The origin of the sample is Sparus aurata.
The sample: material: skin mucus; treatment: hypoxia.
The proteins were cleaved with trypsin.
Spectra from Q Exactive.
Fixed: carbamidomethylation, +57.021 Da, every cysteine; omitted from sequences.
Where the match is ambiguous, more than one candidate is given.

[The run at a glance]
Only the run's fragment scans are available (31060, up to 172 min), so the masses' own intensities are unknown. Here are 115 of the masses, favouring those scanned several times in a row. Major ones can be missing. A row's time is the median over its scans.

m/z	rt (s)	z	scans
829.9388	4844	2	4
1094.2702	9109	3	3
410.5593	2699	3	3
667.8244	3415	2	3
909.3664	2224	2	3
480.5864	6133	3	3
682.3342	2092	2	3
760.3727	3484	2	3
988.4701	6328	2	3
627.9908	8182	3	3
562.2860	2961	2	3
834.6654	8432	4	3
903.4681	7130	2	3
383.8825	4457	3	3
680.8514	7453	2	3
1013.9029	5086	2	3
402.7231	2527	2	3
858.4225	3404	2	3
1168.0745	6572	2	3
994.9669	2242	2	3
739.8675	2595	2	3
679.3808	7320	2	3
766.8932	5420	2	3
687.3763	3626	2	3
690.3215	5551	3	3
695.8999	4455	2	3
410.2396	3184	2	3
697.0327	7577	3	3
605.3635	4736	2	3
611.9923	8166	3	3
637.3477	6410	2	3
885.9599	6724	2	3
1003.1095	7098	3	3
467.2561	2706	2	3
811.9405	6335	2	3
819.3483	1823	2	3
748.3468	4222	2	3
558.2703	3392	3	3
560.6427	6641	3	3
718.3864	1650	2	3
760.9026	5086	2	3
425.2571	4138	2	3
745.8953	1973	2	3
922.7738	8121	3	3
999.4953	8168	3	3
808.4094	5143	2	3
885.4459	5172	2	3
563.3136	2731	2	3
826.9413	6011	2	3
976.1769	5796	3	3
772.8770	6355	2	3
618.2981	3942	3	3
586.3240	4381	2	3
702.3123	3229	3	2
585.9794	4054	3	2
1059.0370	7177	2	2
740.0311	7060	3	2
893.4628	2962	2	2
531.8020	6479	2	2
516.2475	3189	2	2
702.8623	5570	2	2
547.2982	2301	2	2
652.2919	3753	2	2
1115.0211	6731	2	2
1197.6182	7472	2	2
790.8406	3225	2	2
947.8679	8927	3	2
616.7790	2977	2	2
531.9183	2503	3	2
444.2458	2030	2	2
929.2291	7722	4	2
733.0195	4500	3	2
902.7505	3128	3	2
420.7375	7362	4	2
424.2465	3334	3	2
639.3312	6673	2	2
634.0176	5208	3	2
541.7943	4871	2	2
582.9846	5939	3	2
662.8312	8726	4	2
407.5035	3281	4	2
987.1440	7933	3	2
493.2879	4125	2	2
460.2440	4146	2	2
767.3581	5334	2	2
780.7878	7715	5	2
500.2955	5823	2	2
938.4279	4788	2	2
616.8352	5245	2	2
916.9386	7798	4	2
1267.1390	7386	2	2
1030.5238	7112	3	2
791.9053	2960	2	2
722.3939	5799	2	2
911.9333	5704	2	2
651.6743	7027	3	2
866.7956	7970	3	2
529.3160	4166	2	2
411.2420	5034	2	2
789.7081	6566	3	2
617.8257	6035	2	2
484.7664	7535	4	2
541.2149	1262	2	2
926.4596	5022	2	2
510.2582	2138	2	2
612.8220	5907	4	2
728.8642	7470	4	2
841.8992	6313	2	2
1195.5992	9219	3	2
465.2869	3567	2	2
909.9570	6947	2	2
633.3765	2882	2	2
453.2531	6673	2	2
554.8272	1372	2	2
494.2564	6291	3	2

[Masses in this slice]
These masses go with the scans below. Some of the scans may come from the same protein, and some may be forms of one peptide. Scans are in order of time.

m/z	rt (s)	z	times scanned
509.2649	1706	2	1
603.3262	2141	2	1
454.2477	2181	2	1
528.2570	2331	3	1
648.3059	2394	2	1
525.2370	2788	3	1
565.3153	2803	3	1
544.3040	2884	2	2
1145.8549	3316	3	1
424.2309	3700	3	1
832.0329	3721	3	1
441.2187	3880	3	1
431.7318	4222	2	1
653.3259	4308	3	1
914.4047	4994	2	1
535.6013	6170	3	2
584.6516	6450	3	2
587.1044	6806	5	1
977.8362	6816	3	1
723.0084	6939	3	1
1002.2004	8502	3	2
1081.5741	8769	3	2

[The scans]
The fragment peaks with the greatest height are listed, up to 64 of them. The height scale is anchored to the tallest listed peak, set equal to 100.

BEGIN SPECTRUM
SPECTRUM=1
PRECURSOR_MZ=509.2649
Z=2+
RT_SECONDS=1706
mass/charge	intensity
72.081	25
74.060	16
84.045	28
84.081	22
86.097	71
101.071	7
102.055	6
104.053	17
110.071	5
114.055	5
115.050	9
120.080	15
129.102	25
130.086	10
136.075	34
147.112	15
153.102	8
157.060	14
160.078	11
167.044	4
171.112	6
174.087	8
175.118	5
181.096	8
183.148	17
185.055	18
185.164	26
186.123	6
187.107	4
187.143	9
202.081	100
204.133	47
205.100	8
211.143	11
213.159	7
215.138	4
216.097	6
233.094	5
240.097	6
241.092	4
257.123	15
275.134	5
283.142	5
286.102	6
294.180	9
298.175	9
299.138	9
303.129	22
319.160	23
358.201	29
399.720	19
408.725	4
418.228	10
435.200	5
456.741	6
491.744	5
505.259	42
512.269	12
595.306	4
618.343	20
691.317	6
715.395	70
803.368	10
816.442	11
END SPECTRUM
Sequences that fit: {"SNTPISVDGK": 0.99}
From: Glucose-6-phosphate isomerase (GPI, A0A671TGH4)
Assigned peaks: 72.081: imm V | 74.060: imm T | 84.081: imm K-17 | 86.097: imm L/I | 129.102: y1-18 | 130.086: y1-17 | 147.112: y1 | 174.087: a2 | 183.148: int PI-28 | 185.055: b2-17 | 186.123: y2-18 | 187.107: y2-17 | 202.081: b2 | 204.133: y2 | 211.143: int PI | 216.097: int NT | 275.134: a3 | 286.102: b3-17 | 298.175: int PIS | 303.129: b3 | 319.160: y3 | 358.201: y7^2+ | 399.720: y8-18^2+ | 408.725: y8^2+ | 418.228: y4 | 456.741: y9-18^2+ | 505.259: y5 | 512.269: int PISVD | 618.343: y6 | 715.395: y7 | 816.442: y8

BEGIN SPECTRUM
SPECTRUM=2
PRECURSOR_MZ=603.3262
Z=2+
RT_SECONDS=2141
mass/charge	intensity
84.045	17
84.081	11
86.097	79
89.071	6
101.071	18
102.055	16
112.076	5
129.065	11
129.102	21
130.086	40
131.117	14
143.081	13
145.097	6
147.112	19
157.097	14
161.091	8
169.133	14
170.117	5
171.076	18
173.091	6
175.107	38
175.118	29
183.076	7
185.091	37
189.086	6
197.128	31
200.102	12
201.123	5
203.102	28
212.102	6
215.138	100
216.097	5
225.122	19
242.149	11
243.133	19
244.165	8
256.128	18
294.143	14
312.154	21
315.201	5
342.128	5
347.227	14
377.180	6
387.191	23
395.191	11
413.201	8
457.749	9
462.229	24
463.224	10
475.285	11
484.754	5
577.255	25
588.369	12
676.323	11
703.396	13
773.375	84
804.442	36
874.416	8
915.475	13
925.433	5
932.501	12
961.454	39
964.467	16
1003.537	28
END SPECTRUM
Sequences that fit: {"TTAQTDIQSLK": 0.90}
From: Si:dkey-87o1.2 (A0A671X3P8)
Assigned peaks: 84.045: imm Q-17 | 84.081: imm K-17 | 86.097: imm L/I | 101.071: imm Q | 129.102: y1-18 | 130.086: y1-17 | 147.112: y1 | 175.107: a2 | 185.091: b2-18 | 203.102: b2 | 256.128: b3-18 | 347.227: y3 | 457.749: y8-18^2+ | 475.285: y4 | 588.369: y5 | 703.396: y6 | 804.442: y7 | 915.475: y8-17 | 932.501: y8 | 1003.537: y9
Probably mixed in: EISTPVDTADR [z=2] - 175.118: y1 | 243.133: b2 | 462.229: y4 | 577.255: y5 | 676.323: y6 | 773.375: y7 | 961.454: y9

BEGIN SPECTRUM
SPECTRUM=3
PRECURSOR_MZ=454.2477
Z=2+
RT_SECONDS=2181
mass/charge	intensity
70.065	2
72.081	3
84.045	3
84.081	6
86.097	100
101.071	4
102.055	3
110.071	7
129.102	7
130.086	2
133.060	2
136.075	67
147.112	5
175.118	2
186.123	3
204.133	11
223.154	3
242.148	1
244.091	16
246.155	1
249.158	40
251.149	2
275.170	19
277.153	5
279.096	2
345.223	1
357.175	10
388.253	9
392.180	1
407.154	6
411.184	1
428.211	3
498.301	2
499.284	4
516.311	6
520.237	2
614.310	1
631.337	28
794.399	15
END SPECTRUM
Sequences that fit: {"LYDQLAGK": 0.99}
From: Phosphatidylethanolamine binding protein 1 (pebp1, A0A671XG20)
Assigned peaks: 84.045: imm Q-17 | 84.081: imm K-17 | 86.097: imm L/I | 101.071: imm Q | 129.102: y1-18 | 130.086: y1-17 | 136.075: imm Y | 147.112: y1 | 186.123: y2-18 | 204.133: y2 | 242.148: int QL | 244.091: int DQ | 249.158: a2 | 275.170: y3 | 277.153: b2 | 279.096: int YD | 357.175: int DQL | 388.253: y4 | 392.180: b3 | 407.154: int YDQ | 428.211: int DQLA | 499.284: y5-17 | 516.311: y5 | 520.237: b4 | 614.310: y6-17 | 631.337: y6 | 794.399: y7

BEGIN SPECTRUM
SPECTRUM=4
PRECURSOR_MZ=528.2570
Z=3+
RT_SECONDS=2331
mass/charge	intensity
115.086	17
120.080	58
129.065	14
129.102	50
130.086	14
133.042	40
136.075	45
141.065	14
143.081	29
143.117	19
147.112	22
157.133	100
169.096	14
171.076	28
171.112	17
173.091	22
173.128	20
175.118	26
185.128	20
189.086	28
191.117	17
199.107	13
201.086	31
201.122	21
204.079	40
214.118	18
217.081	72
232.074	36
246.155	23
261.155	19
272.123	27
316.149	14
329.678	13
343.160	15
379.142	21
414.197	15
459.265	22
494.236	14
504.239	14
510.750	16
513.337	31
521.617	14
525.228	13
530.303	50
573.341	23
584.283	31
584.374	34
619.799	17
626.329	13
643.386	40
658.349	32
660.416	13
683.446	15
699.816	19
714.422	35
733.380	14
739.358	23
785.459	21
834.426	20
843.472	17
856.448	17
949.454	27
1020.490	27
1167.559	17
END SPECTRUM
Sequences that fit: {"AICAFADTTKEEAR": 0.99}
From: Si:dkey-87o1.2 (A0A671X3P8)
Assigned peaks: 120.080: imm F | 133.042: imm C(cam) | 157.133: a2 | 175.118: y1 | 185.128: b2 | 246.155: y2 | 379.142: int CAF | 504.239: y4 | 510.750: y9^2+ | 584.283: y10^2+ | 619.799: y11^2+ | 699.816: y12^2+ | 733.380: y6 | 834.426: y7 | 949.454: y8 | 1020.490: y9 | 1167.559: y10

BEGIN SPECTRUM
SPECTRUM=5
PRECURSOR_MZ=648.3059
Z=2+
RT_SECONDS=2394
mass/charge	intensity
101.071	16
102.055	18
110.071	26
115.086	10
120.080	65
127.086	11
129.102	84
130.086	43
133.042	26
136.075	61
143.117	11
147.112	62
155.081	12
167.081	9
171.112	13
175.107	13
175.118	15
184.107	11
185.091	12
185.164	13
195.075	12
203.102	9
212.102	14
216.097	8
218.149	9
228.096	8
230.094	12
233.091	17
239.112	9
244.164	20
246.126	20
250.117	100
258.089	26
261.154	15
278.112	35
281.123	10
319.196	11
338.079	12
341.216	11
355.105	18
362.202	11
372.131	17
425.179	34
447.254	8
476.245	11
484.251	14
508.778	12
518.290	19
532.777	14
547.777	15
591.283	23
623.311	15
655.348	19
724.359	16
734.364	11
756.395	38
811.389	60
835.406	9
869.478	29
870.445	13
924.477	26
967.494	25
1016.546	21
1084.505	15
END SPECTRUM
Sequences that fit: {"NPCISTFNTNK": 0.99}
From: Striatin-3 (STRN3, A0A671UCZ8)
Assigned peaks: 120.080: imm F | 129.102: y1-18 | 130.086: y1-17 | 133.042: imm C(cam) | 147.112: y1 | 184.107: a2 | 195.075: b2-17 | 212.102: b2 | 261.154: y2 | 355.105: b3-17 | 362.202: y3 | 372.131: b3 | 476.245: y4 | 591.283: y10^2+ | 623.311: y5 | 724.359: y6 | 811.389: y7 | 924.477: y8 | 1084.505: y9

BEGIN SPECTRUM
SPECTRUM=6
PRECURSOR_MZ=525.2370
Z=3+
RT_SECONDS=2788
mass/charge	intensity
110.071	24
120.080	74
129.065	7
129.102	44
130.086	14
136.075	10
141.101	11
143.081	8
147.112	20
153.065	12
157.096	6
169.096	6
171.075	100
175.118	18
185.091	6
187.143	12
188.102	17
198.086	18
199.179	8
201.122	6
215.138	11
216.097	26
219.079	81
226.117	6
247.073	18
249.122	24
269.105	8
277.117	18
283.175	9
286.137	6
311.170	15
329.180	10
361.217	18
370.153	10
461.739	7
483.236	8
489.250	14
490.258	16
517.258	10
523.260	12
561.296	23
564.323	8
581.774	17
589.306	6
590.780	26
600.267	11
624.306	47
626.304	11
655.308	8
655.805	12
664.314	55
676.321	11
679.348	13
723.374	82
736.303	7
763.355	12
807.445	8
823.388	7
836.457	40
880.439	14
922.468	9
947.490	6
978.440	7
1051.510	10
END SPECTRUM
Sequences that fit: {"DMFEEDKDRFNK": 0.99}
From: Glucose-6-phosphate isomerase (GPI, A0A671TGH4)
Assigned peaks: 120.080: imm F | 129.102: y1-18 | 130.086: y1-17 | 147.112: y1 | 219.079: a2 | 247.073: b2 | 461.739: y7^2+ | 517.258: y8-18^2+ | 564.323: y4 | 581.774: y9-18^2+ | 590.780: y9^2+ | 655.308: y10-18^2+ | 655.805: y10-17^2+ | 664.314: y10^2+ | 679.348: y5 | 807.445: y6 | 922.468: y7 | 1051.510: y8

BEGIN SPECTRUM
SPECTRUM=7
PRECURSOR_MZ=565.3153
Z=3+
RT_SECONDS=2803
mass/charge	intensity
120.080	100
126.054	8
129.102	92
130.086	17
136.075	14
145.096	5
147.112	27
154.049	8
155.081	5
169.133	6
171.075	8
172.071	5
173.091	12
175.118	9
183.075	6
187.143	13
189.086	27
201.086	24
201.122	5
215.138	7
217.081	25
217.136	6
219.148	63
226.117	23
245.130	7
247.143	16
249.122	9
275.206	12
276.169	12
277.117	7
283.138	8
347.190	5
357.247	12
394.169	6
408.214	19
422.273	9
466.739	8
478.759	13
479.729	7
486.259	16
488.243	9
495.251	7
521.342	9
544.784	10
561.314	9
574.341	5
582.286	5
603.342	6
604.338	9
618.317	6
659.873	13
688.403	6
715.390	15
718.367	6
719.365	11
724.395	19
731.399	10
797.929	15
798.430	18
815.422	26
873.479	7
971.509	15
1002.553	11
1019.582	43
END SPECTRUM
Sequences that fit: {"VFEGNKPSNSIVFKK": 0.99}
From: Glucose-6-phosphate isomerase (GPI, A0A671TGH4)
Assigned peaks: 120.080: imm F | 129.102: y1-18 | 130.086: y1-17 | 147.112: y1 | 219.148: a2 | 247.143: b2 | 275.206: y2 | 422.273: y3 | 521.342: y4 | 574.341: y10^2+ | 659.873: y12^2+ | 715.390: y13-18^2+ | 724.395: y13^2+ | 797.929: y14^2+ | 798.430: y14^2+ isotope | 1002.553: y9-17 | 1019.582: y9

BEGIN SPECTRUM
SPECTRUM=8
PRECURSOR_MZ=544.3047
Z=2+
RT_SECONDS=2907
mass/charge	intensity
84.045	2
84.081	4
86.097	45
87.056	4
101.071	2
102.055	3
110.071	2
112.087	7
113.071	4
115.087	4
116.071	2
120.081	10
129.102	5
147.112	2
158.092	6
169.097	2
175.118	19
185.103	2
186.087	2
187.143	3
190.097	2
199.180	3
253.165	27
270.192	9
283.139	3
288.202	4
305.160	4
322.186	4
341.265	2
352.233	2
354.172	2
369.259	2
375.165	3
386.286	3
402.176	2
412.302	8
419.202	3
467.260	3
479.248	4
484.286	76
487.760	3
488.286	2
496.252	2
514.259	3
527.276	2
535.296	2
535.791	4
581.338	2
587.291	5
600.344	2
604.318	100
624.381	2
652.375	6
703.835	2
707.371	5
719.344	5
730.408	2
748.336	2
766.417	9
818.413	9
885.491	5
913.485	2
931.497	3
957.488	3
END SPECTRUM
Sequences that fit: {"LRVDPANFR": 0.99}
From: Alpha-2 globin (Q19LH2)
Assigned peaks: 86.097: imm L/I | 87.056: imm N | 112.087: imm R-17 | 120.081: imm F | 158.092: y1-17 | 169.097: int PA | 175.118: y1 | 186.087: int AN | 253.165: b2-17 | 270.192: b2 | 283.139: int PAN | 305.160: y2-17 | 322.186: y2 | 341.265: a3 | 352.233: b3-17 | 369.259: b3 | 419.202: y3-17 | 467.260: b4-17 | 479.248: y8-17^2+ | 484.286: b4 | 487.760: y8^2+ | 535.296: parent-18^2+ | 535.791: parent-17^2+ | 581.338: b5 | 587.291: y5-17 | 604.318: y5 | 624.381: a6 | 652.375: b6 | 719.344: y6 | 766.417: b7 | 818.413: y7 | 885.491: a8 | 913.485: b8 | 957.488: y8-17

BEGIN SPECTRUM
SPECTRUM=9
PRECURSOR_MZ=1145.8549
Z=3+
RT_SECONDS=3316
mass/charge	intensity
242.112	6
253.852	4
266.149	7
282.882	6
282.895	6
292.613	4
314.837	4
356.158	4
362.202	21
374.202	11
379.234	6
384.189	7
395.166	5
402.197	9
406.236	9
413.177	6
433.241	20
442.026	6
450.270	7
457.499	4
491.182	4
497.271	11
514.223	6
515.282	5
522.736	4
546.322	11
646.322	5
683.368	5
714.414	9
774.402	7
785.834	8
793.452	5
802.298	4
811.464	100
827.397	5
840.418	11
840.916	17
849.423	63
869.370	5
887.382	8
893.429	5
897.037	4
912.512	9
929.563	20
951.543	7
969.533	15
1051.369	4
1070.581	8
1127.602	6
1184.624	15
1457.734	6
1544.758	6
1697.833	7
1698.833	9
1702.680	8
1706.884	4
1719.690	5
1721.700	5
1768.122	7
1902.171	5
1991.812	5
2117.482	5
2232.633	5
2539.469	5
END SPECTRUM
Sequences that fit: {"TSGGVLSSSSNNDENNSSPGSGNTGGTGTPPAIASQK as its M+1 isotope": 0.45, "TSGGVLSSSSNNDENNSSPGSGN[Deamidated]TGGTGTPPAIASQK": 0.20, "TSGGVLSSSSNNDEN[Deamidated]NSSPGSGNTGGTGTPPAIASQK": 0.05, "TSGGVLSSSSNN[Deamidated]DENNSSPGSGNTGGTGTPPAIASQK": 0.05}
From: MAP/microtubule affinity-regulating kinase 3 (MARK2, A0A671TNB3), if the peptide is right
Assigned peaks for the first candidate: 242.112: int SPG | 266.149: int PPA | 362.202: y3 | 374.202: a5 | 379.234: int PPAI | 384.189: b5-18 | 402.197: b5 | 406.236: y8^2+ | 413.177: int PGSGN | 433.241: y4 | 450.270: int PPAIA | 497.271: b6-18 | 514.223: int PGSGNT | 515.282: b6 | 546.322: y5 | 714.414: y7 | 793.452: y8-18 | 811.464: y8 | 840.418: y19-18^2+ | 840.916: y19-17^2+ | 849.423: y19^2+ | 912.512: y9 | 969.533: y10 | 1070.581: y11 | 1127.602: y12 | 1184.624: y13 | 1697.833: y19 | 1698.833: y19 isotope | 1719.690: b18-18

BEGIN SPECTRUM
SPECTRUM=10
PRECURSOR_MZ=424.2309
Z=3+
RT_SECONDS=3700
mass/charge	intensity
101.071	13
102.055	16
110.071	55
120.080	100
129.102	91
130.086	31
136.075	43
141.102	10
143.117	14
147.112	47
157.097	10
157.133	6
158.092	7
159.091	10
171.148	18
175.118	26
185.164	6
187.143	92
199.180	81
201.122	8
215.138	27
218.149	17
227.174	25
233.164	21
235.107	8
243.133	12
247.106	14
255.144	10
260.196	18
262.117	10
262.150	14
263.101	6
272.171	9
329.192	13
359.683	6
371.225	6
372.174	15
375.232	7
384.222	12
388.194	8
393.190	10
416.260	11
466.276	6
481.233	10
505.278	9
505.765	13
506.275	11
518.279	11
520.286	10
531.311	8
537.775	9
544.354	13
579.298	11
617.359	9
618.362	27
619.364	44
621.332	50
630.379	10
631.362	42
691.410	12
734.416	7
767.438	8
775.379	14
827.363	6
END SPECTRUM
Sequences that fit: {"LFNEHVEALAK": 0.99}
From: Transcription elongation regulator 1 (TCERG1, A0A671VM59)
Assigned peaks: 102.055: imm E | 110.071: imm H | 120.080: imm F | 129.102: y1-18 | 130.086: y1-17 | 147.112: y1 | 201.122: y2-17 | 218.149: y2 | 233.164: a2 | 384.222: y7^2+ | 505.765: y9^2+ | 531.311: y5 | 579.298: y10^2+ | 630.379: y6 | 767.438: y7

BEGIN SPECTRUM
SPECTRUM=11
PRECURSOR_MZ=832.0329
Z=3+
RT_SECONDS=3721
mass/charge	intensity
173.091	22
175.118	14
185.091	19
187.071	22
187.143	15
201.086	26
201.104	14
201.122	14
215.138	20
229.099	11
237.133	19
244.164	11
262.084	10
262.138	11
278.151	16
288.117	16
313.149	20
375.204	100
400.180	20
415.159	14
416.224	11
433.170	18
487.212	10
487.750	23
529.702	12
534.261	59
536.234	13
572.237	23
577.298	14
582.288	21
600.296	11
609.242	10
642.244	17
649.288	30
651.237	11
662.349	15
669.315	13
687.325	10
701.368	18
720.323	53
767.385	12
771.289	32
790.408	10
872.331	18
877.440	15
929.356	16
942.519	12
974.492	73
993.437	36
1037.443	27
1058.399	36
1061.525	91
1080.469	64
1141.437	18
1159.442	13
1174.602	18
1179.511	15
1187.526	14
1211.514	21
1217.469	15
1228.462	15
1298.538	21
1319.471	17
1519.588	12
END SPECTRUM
Sequences that fit: {"VHCNMETGETCISPSQSSIPMK as its M+1 isotope": 0.99}
From: Collagen, type I, alpha 1b (COL1A1, A0A671YFV1)
Assigned peaks: 185.091: int SP | 187.071: int GE | 201.104: int PM-28 | 201.122: int IS | 229.099: int PM | 237.133: b2 | 262.084: int TC | 278.151: y2 | 288.117: int ETG | 313.149: int PSQ | 375.204: y3 | 400.180: int SPSQ | 487.212: int PSQSS | 487.750: y9^2+ | 529.702: b9^2+ | 600.296: int PSQSSI | 642.244: b5 | 651.237: b11-18^2+ | 662.349: y6 | 771.289: b6 | 790.408: y7 | 872.331: b7 | 877.440: y8 | 929.356: b8 | 974.492: y9 | 1058.399: b9 | 1061.525: y10 | 1141.437: b10-18 | 1159.442: b10 | 1174.602: y11 | 1319.471: b11 | 1519.588: b13

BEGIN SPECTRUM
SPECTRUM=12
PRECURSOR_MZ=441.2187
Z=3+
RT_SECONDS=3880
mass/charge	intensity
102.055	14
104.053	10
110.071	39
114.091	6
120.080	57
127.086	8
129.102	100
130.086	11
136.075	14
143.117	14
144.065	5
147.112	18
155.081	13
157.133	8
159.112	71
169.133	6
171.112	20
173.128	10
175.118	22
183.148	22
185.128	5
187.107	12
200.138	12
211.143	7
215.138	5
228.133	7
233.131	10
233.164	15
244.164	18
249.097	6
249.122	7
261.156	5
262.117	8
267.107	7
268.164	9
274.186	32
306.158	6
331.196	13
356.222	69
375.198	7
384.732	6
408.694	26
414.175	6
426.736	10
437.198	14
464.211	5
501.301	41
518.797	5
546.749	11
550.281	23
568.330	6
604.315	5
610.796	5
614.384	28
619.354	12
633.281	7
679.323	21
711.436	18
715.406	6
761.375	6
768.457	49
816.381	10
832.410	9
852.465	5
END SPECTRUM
Sequences that fit: {"TKFEHELMMR": 0.99}
From: Keratin 15 (krt94, A0A671TYG4) (or a close relative)
Assigned peaks: 102.055: imm E | 104.053: imm M | 110.071: imm H | 120.080: imm F | 175.118: y1 | 306.158: y2 | 408.694: y6^2+ | 414.175: int FEH | 437.198: y3 | 464.211: y7-18^2+ | 546.749: y8^2+ | 550.281: y4 | 610.796: y9^2+ | 679.323: y5 | 816.381: y6

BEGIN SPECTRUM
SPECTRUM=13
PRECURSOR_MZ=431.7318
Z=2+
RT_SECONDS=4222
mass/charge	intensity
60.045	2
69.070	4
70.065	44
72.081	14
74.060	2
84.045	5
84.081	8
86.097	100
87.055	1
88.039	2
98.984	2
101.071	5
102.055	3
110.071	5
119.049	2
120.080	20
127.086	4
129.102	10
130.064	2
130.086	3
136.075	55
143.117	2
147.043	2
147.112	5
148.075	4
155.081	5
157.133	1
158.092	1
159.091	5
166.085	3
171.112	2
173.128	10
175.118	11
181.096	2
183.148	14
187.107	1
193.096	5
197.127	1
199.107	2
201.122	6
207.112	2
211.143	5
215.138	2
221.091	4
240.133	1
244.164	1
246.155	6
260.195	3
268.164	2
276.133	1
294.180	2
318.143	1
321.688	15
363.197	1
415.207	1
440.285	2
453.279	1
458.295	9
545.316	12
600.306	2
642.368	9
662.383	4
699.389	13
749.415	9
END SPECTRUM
Sequences that fit: {"YGPLWAR": 0.98}
From: Galactose-specific lectin nattectin-like (LOC115584950, A0A671U3W7)
Assigned peaks: 70.065: imm P | 86.097: imm L/I | 127.086: int GP-28 | 136.075: imm Y | 155.081: int GP | 158.092: y1-17 | 159.091: imm W | 175.118: y1 | 183.148: int PL-28 | 193.096: a2 | 211.143: int PL | 221.091: b2 | 246.155: y2 | 268.164: int GPL | 318.143: b3 | 321.688: y5^2+ | 415.207: y3-17 | 545.316: y4 | 642.368: y5 | 699.389: y6

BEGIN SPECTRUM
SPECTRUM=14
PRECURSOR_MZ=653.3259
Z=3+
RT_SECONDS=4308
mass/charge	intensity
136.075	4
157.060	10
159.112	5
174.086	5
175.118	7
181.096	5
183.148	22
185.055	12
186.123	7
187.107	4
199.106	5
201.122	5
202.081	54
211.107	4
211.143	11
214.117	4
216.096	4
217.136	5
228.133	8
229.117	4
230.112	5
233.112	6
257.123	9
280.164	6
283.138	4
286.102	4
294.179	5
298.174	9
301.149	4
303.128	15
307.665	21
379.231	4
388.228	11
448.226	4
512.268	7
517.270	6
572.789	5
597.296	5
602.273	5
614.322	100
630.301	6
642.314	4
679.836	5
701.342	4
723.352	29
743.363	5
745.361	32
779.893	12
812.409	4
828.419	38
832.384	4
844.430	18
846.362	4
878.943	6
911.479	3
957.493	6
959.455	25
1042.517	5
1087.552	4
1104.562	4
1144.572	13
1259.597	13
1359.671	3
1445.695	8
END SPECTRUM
Compared with scan 1, the neutral mass is about 940.44 Da heavier. The peaks in common include that scan's b2 and b3. Moved by the same mass, divided by the ion's charge: that scan's y1 to 1087.552 (y9 here), y2 to 1144.572 (y10 here), y3 to 1259.597 (y11 here), y5 to 1445.695 (y13 here), y7^2+ to 828.419 (y15^2+ here).
Sequences that fit: {"SNTPISVDGKDVMPEVNR": 0.99}
From: Glucose-6-phosphate isomerase (GPI, A0A671TGH4)
Assigned peaks: 159.112: int SV-28 | 174.086: a2 | 175.118: y1 | 181.096: int TP-18 | 183.148: int PI-28 | 185.055: b2-17 | 186.123: int GK | 187.107: int SV | 199.106: int TP | 201.122: int IS | 202.081: b2 | 211.107: int EV-18 | 211.143: int PI | 214.117: int VN | 216.096: int NT | 229.117: int EV | 280.164: int PIS-18 | 286.102: b3-17 | 298.174: int PIS | 301.149: int DGK | 303.128: b3 | 307.665: y5^2+ | 388.228: y3 | 512.268: int PISVD | 517.270: y4 | 572.789: y10^2+ | 597.296: y5-17 | 614.322: y5 | 630.301: y11^2+ | 679.836: y12^2+ | 723.352: y13^2+ | 745.361: y6 | 779.893: y14^2+ | 828.419: y15^2+ | 844.430: y7 | 878.943: y16^2+ | 959.455: y8 | 1087.552: y9 | 1144.572: y10 | 1259.597: y11 | 1445.695: y13

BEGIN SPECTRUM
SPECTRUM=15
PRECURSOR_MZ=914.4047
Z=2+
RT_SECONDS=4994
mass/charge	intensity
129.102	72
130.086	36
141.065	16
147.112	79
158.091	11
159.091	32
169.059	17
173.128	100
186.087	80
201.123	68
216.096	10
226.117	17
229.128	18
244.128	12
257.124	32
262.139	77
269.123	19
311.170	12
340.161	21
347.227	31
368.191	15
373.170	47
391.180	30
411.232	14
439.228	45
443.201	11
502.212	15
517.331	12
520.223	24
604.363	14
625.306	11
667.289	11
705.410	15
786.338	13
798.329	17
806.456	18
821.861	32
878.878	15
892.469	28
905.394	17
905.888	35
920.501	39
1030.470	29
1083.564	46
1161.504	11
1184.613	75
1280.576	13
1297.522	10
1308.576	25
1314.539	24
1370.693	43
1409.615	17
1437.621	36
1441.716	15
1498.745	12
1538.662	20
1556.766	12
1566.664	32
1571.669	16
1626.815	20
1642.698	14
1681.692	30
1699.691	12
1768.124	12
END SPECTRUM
Sequences that fit: {"ANAGSLNMRDMFEEDK": 0.99}
From: Glucose-6-phosphate isomerase (GPI, A0A671TGH4)
Assigned peaks: 129.102: y1-18 | 130.086: y1-17 | 147.112: y1 | 158.091: a2 | 169.059: b2-17 | 186.087: b2 | 216.096: int AGS | 229.128: a3 | 244.128: y2-18 | 257.124: b3 | 262.139: y2 | 373.170: y3-18 | 391.180: y3 | 502.212: y4-18 | 520.223: y4 | 667.289: y5 | 786.338: y13^2+ | 798.329: y6 | 821.861: y14^2+ | 878.878: y15^2+ | 905.394: parent-18^2+ | 905.888: parent-17^2+ | 1030.470: b10 | 1161.504: b11 | 1280.576: a12 | 1297.522: y10-17 | 1308.576: b12 | 1314.539: y10 | 1409.615: y11-18 | 1437.621: b13 | 1538.662: a14 | 1566.664: b14 | 1571.669: y13 | 1642.698: y14 | 1681.692: b15
Probably mixed in: TVAGGAWTYNTTSAVTVK [z=2] - 201.123: b2 | 347.227: y3 | 517.331: y5 | 604.363: y6 | 705.410: y7 | 806.456: y8 | 920.501: y9 | 1083.564: y10 | 1184.613: y11 | 1370.693: y12 | 1441.716: y13 | 1498.745: y14 | 1626.815: y16

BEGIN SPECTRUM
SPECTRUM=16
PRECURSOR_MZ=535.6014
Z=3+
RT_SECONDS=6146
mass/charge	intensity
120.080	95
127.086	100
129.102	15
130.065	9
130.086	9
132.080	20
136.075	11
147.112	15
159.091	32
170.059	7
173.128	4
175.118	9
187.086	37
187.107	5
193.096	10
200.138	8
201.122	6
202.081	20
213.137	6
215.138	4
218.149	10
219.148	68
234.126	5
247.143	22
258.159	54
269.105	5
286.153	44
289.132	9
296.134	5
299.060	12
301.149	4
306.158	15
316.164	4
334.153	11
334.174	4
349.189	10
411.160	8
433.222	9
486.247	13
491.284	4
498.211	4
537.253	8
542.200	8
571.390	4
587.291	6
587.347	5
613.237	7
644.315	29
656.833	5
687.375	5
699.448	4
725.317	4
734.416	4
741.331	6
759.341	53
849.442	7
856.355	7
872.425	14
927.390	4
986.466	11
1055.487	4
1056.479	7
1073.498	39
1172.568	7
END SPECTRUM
Sequences that fit: {"VWFVSNIDGTHMAK": 0.99}
From: Glucose-6-phosphate isomerase (GPI, A0A671TGH4)
Assigned peaks: 120.080: imm F | 129.102: y1-18 | 130.086: y1-17 | 147.112: y1 | 159.091: imm W | 187.107: int VS | 200.138: y2-18 | 201.122: y2-17 | 202.081: int SN | 218.149: y2 | 219.148: int FV-28 | 247.143: int FV | 258.159: a2 | 269.105: int HM | 286.153: b2 | 296.134: int GTH | 301.149: int VSN | 306.158: int WF-28 | 316.164: int FVS-18 | 334.153: int WF | 334.174: int FVS | 349.189: y3 | 411.160: int DGTH | 433.222: b3 | 486.247: y4 | 537.253: y10^2+ | 587.291: y5 | 644.315: y6 | 741.331: y7-18 | 759.341: y7 | 872.425: y8 | 986.466: y9 | 1055.487: y10-18 | 1056.479: y10-17 | 1073.498: y10 | 1172.568: y11

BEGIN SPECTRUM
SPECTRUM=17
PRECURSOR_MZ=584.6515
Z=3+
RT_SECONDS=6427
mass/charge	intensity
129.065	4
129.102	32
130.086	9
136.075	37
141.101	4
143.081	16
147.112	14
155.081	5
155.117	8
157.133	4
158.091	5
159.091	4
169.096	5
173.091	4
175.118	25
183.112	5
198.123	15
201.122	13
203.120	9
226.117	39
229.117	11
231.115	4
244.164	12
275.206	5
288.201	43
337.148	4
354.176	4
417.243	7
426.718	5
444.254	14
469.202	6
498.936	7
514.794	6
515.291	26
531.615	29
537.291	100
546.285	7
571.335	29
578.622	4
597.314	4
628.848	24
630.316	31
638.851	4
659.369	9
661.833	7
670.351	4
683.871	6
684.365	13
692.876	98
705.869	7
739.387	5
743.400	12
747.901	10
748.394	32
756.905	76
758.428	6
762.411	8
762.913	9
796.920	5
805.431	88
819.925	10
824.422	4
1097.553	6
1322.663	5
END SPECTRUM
Sequences that fit: {"AAPQQDLNRVLEEIR": 0.99}
From: Keratin 15 (krt94, A0A671TYG4) (or a close relative)
Assigned peaks: 141.101: int AP-28 | 143.081: b2 | 158.091: y1-17 | 169.096: int AP | 175.118: y1 | 198.123: int PQ-28 | 201.122: int DL-28 | 226.117: int PQ | 229.117: int DL | 288.201: y2 | 354.176: int PQQ | 417.243: y3 | 469.202: int PQQD | 514.794: y8^2+ | 537.291: y13^3+ | 546.285: y4 | 571.335: y9^2+ | 628.848: y10^2+ | 659.369: y5 | 683.871: y11-18^2+ | 684.365: y11-17^2+ | 692.876: y11^2+ | 747.901: y12-18^2+ | 748.394: y12-17^2+ | 756.905: y12^2+ | 796.920: y13-17^2+ | 805.431: y13^2+

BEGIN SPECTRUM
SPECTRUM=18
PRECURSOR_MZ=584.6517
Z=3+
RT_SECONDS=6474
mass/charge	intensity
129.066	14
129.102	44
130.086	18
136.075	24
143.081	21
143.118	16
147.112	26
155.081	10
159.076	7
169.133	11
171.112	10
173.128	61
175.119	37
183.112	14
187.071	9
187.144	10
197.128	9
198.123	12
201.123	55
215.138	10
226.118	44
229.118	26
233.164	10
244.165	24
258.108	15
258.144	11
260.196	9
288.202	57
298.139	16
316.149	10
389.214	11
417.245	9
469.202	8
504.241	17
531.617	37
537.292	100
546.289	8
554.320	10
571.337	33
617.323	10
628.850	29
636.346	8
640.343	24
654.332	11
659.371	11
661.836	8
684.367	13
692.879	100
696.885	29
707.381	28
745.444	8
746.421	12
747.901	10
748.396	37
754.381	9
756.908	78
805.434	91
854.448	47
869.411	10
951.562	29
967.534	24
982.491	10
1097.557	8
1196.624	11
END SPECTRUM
The same precursor as scan 17. Recurring here: that scan's y4, y5, y9^2+, y10^2+, y11^2+, y12^2+, y13^2+ and y13^3+.
Sequences that fit: {"AAPQQDLNRVLEEIR": 0.99}
From: Keratin 15 (krt94, A0A671TYG4) (or a close relative)
Assigned peaks: 143.081: b2 | 175.119: y1 | 288.202: y2 | 417.245: y3 | 469.202: int PQQD | 537.292: y13^3+ | 546.289: y4 | 571.337: y9^2+ | 628.850: y10^2+ | 659.371: y5 | 684.367: y11-17^2+ | 692.879: y11^2+ | 747.901: y12-18^2+ | 748.396: y12-17^2+ | 756.908: y12^2+ | 805.434: y13^2+

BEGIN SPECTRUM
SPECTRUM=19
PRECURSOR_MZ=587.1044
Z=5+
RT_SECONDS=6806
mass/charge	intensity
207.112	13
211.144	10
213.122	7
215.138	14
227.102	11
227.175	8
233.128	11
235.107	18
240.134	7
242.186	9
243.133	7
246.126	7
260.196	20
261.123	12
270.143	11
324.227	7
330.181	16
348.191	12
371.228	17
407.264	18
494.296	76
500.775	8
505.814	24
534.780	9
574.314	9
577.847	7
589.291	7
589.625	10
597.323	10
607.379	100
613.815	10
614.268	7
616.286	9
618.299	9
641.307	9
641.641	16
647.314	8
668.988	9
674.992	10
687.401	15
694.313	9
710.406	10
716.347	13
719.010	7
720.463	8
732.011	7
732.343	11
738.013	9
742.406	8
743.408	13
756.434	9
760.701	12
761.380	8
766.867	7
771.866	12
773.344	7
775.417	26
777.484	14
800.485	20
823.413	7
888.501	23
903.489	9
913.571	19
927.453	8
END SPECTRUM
Sequences that fit: {"KIEPELKDDSAVTSHDSSTNGLISFLK": 0.99}
From: Glucose-6-phosphate isomerase (GPI, A0A671TGH4)
Assigned peaks: 242.186: b2 | 260.196: y2 | 330.181: int ISF-18 | 348.191: int ISF | 371.228: b3 | 407.264: y3 | 494.296: y4 | 534.780: b9^2+ | 589.291: b16^3+ | 589.625: b16^3+ isotope | 597.323: b5 | 607.379: y5 | 613.815: b11^2+ | 618.299: b17^3+ | 647.314: b18^3+ | 710.406: b6 | 719.010: b20^3+ | 720.463: y6 | 738.013: b21^3+ | 777.484: y7

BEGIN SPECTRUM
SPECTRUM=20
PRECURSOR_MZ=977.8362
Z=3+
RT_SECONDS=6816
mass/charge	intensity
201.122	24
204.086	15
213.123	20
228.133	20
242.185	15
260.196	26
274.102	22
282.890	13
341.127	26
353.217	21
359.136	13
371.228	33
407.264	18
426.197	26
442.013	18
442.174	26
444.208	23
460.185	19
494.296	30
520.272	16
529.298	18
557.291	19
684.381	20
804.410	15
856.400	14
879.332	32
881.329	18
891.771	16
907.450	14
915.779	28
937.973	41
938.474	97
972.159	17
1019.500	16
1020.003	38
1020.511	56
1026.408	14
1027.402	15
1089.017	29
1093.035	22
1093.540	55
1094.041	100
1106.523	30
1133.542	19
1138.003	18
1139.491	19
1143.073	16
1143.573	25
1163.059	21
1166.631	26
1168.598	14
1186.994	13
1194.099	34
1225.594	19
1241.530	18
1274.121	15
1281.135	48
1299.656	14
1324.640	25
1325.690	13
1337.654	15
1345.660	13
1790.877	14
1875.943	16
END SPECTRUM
Same neutral mass as scan 19, at another charge and at about the same time. Recurring here: scan 19's b2, b3, y2, y3 and y4.
Sequences that fit: {"KIEPELKDDSAVTSHDSSTNGLISFLK": 0.90}
From: Glucose-6-phosphate isomerase (GPI, A0A671TGH4)
Assigned peaks: 242.185: b2 | 260.196: y2 | 353.217: b3-18 | 371.228: b3 | 407.264: y3 | 494.296: y4 | 972.159: parent-17^3+ | 1106.523: b21^2+ | 1163.059: b22^2+ | 1166.631: y11 | 1281.135: y24^2+ | 1325.690: b12 | 1345.660: y25^2+

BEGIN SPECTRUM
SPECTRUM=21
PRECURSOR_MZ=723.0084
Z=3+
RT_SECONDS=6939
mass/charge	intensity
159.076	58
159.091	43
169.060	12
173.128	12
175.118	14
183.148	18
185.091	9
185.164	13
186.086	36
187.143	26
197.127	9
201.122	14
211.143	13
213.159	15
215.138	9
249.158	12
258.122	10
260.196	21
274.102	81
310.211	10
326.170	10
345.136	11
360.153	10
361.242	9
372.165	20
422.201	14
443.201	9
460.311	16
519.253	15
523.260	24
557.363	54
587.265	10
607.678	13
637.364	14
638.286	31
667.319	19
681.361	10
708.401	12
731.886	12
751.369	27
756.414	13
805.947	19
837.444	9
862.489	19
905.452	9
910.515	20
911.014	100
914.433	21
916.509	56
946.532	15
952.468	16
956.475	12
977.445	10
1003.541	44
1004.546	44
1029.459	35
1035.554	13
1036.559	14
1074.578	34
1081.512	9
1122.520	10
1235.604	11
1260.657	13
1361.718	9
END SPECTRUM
Sequences that fit: {"QPVNPMPSSSLDYLDNAYR": 0.90}
From: N-acetylglucosamine-6-sulfatase (gnsb, A0A671YUG8)
Assigned peaks: 175.118: y1 | 422.201: b4-17 | 519.253: b5-17 | 523.260: y4 | 638.286: y5 | 667.319: b6 | 751.369: y6 | 914.433: y7 | 1029.459: y8

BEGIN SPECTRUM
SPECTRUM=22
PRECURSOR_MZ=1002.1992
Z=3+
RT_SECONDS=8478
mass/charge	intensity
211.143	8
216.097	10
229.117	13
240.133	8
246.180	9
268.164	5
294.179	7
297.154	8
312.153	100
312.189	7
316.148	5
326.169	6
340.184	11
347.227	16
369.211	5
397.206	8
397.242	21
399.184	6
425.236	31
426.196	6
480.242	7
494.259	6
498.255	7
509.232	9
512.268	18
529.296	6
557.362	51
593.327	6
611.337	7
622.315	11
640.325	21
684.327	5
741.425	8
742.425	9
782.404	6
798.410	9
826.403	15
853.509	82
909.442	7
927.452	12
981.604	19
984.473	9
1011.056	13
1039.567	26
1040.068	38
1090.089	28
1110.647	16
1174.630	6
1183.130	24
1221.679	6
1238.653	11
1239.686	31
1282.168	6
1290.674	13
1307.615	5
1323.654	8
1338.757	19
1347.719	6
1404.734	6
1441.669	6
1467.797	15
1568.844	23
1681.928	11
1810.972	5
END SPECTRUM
Sequences that fit: {"PVDLSQWTGPLELTEVEEKPAQPLTVK": 0.99}
From: Phosphatidylethanolamine binding protein 1 (pebp1, A0A671XG20)
Assigned peaks: 211.143: int PL | 216.097: int SQ | 229.117: int DL | 246.180: y2 | 268.164: int GPL | 294.179: int PLT-18 | 297.154: int PAQ | 312.153: b3 | 312.189: int PLT | 316.148: int DLS | 340.184: int PLE | 347.227: y3 | 369.211: int TGPL | 397.206: int GPLE | 397.242: a4 | 425.236: b4 | 494.259: b5-18 | 512.268: b5 | 557.362: y5 | 611.337: y11-18^2+ | 622.315: b6-18 | 640.325: b6 | 798.410: a7 | 826.403: b7 | 853.509: y8 | 909.442: b8-18 | 927.452: b8 | 981.604: y9 | 984.473: b9 | 1011.056: y18^2+ | 1039.567: y19^2+ | 1040.068: y19^2+ isotope | 1090.089: y20^2+ | 1110.647: y10 | 1183.130: y21^2+ | 1221.679: y11-18 | 1238.653: y22-17^2+ | 1239.686: y11 | 1282.168: y23-17^2+ | 1290.674: y23^2+ | 1323.654: b12 | 1338.757: y12 | 1404.734: y25^2+ | 1467.797: y13 | 1568.844: y14 | 1681.928: y15 | 1810.972: y16

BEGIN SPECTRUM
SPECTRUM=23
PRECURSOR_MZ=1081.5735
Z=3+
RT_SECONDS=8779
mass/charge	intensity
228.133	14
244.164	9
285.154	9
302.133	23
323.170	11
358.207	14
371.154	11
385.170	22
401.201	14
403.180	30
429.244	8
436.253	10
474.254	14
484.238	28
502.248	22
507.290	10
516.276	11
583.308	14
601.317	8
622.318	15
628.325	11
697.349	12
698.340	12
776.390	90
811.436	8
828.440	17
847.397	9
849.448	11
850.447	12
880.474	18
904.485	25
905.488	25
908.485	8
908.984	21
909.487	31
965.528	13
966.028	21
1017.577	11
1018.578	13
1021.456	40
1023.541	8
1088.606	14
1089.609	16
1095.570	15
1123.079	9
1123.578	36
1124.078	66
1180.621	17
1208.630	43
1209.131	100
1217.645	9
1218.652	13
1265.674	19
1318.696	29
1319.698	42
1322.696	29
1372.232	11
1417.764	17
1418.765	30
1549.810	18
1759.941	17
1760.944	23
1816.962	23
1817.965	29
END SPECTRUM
Sequences that fit: {"SISDVVNIGIGGSDLGPLMVTEALKPYSAGGPK": 0.99}
From: Glucose-6-phosphate isomerase (GPI, A0A671TGH4)
Assigned peaks: 228.133: int GIG | 244.164: y2 | 285.154: int NIG | 302.133: int SDV | 358.207: y4 | 385.170: b4-18 | 401.201: int SDVV | 403.180: b4 | 429.244: y5 | 474.254: a5 | 484.238: b5-18 | 502.248: b5 | 516.276: y6 | 583.308: b6-18 | 601.317: b6 | 697.349: b7-18 | 776.390: y8 | 828.440: b8 | 904.485: y9 | 905.488: y9 isotope | 908.485: y18^2+ | 1017.577: y10 | 1018.578: y10 isotope | 1088.606: y11 | 1089.609: y11 isotope | 1095.570: b12-17 | 1123.079: y23^2+ | 1217.645: y12 | 1218.652: y12 isotope | 1318.696: y13 | 1319.698: y13 isotope | 1417.764: y14

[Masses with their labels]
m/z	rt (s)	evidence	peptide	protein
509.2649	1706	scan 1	SNTPISVDGK	GPI
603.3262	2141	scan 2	TTAQTDIQSLK	Si:dkey-87o1.2 (A0A671X3P8)
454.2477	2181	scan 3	LYDQLAGK	pebp1
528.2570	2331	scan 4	AICAFADTTKEEAR	Si:dkey-87o1.2 (A0A671X3P8)
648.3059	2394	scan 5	NPCISTFNTNK	STRN3
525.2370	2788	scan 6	DMFEEDKDRFNK	GPI
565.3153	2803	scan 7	VFEGNKPSNSIVFKK	GPI
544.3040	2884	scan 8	LRVDPANFR	Alpha-2 globin (Q19LH2)
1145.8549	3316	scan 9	TSGGVLSSSSNNDENNSSPGSGNTGGTGTPPAIASQK as its M+1 isotope (only a guess)	MARK2, if the peptide is right
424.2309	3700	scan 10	LFNEHVEALAK	TCERG1
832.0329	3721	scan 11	VHCNMETGETCISPSQSSIPMK as its M+1 isotope	COL1A1
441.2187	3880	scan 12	TKFEHELMMR	krt94 (or a close relative)
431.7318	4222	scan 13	YGPLWAR	Galactose-specific lectin nattectin-like (A0A671U3W7)
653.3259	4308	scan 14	SNTPISVDGKDVMPEVNR	GPI
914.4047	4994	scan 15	ANAGSLNMRDMFEEDK	GPI
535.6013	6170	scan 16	VWFVSNIDGTHMAK	GPI
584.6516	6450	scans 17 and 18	AAPQQDLNRVLEEIR	krt94 (or a close relative)
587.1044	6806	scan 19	KIEPELKDDSAVTSHDSSTNGLISFLK	GPI
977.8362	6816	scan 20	KIEPELKDDSAVTSHDSSTNGLISFLK	GPI
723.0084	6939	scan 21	QPVNPMPSSSLDYLDNAYR	gnsb
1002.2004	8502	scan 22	PVDLSQWTGPLELTEVEEKPAQPLTVK	pebp1
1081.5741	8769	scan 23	SISDVVNIGIGGSDLGPLMVTEALKPYSAGGPK	GPI

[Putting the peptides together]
- Scans 1, 6, 7, 14, 15, 16, 19, 20 and 23: 8 peptides of Glucose-6-phosphate isomerase (GPI, A0A671TGH4). These scans cover residues 18-38, 104-121, 145-191, 470-484 and 527-553 of its 557 residues.
- Scans 2 and 4: 2 peptides of Si:dkey-87o1.2 (A0A671X3P8). These scans cover residues 126-136 and 145-158 of its 168 residues.
- Scans 3 and 22: 2 peptides of Phosphatidylethanolamine binding protein 1 (pebp1, A0A671XG20). These scans cover residues 2-28 and 180-187 of its 187 residues.
- Scans 12, 17 and 18: 2 peptides of Keratin 15 (krt94, A0A671TYG4). These scans cover residues 173-182 and 245-259 of its 416 residues.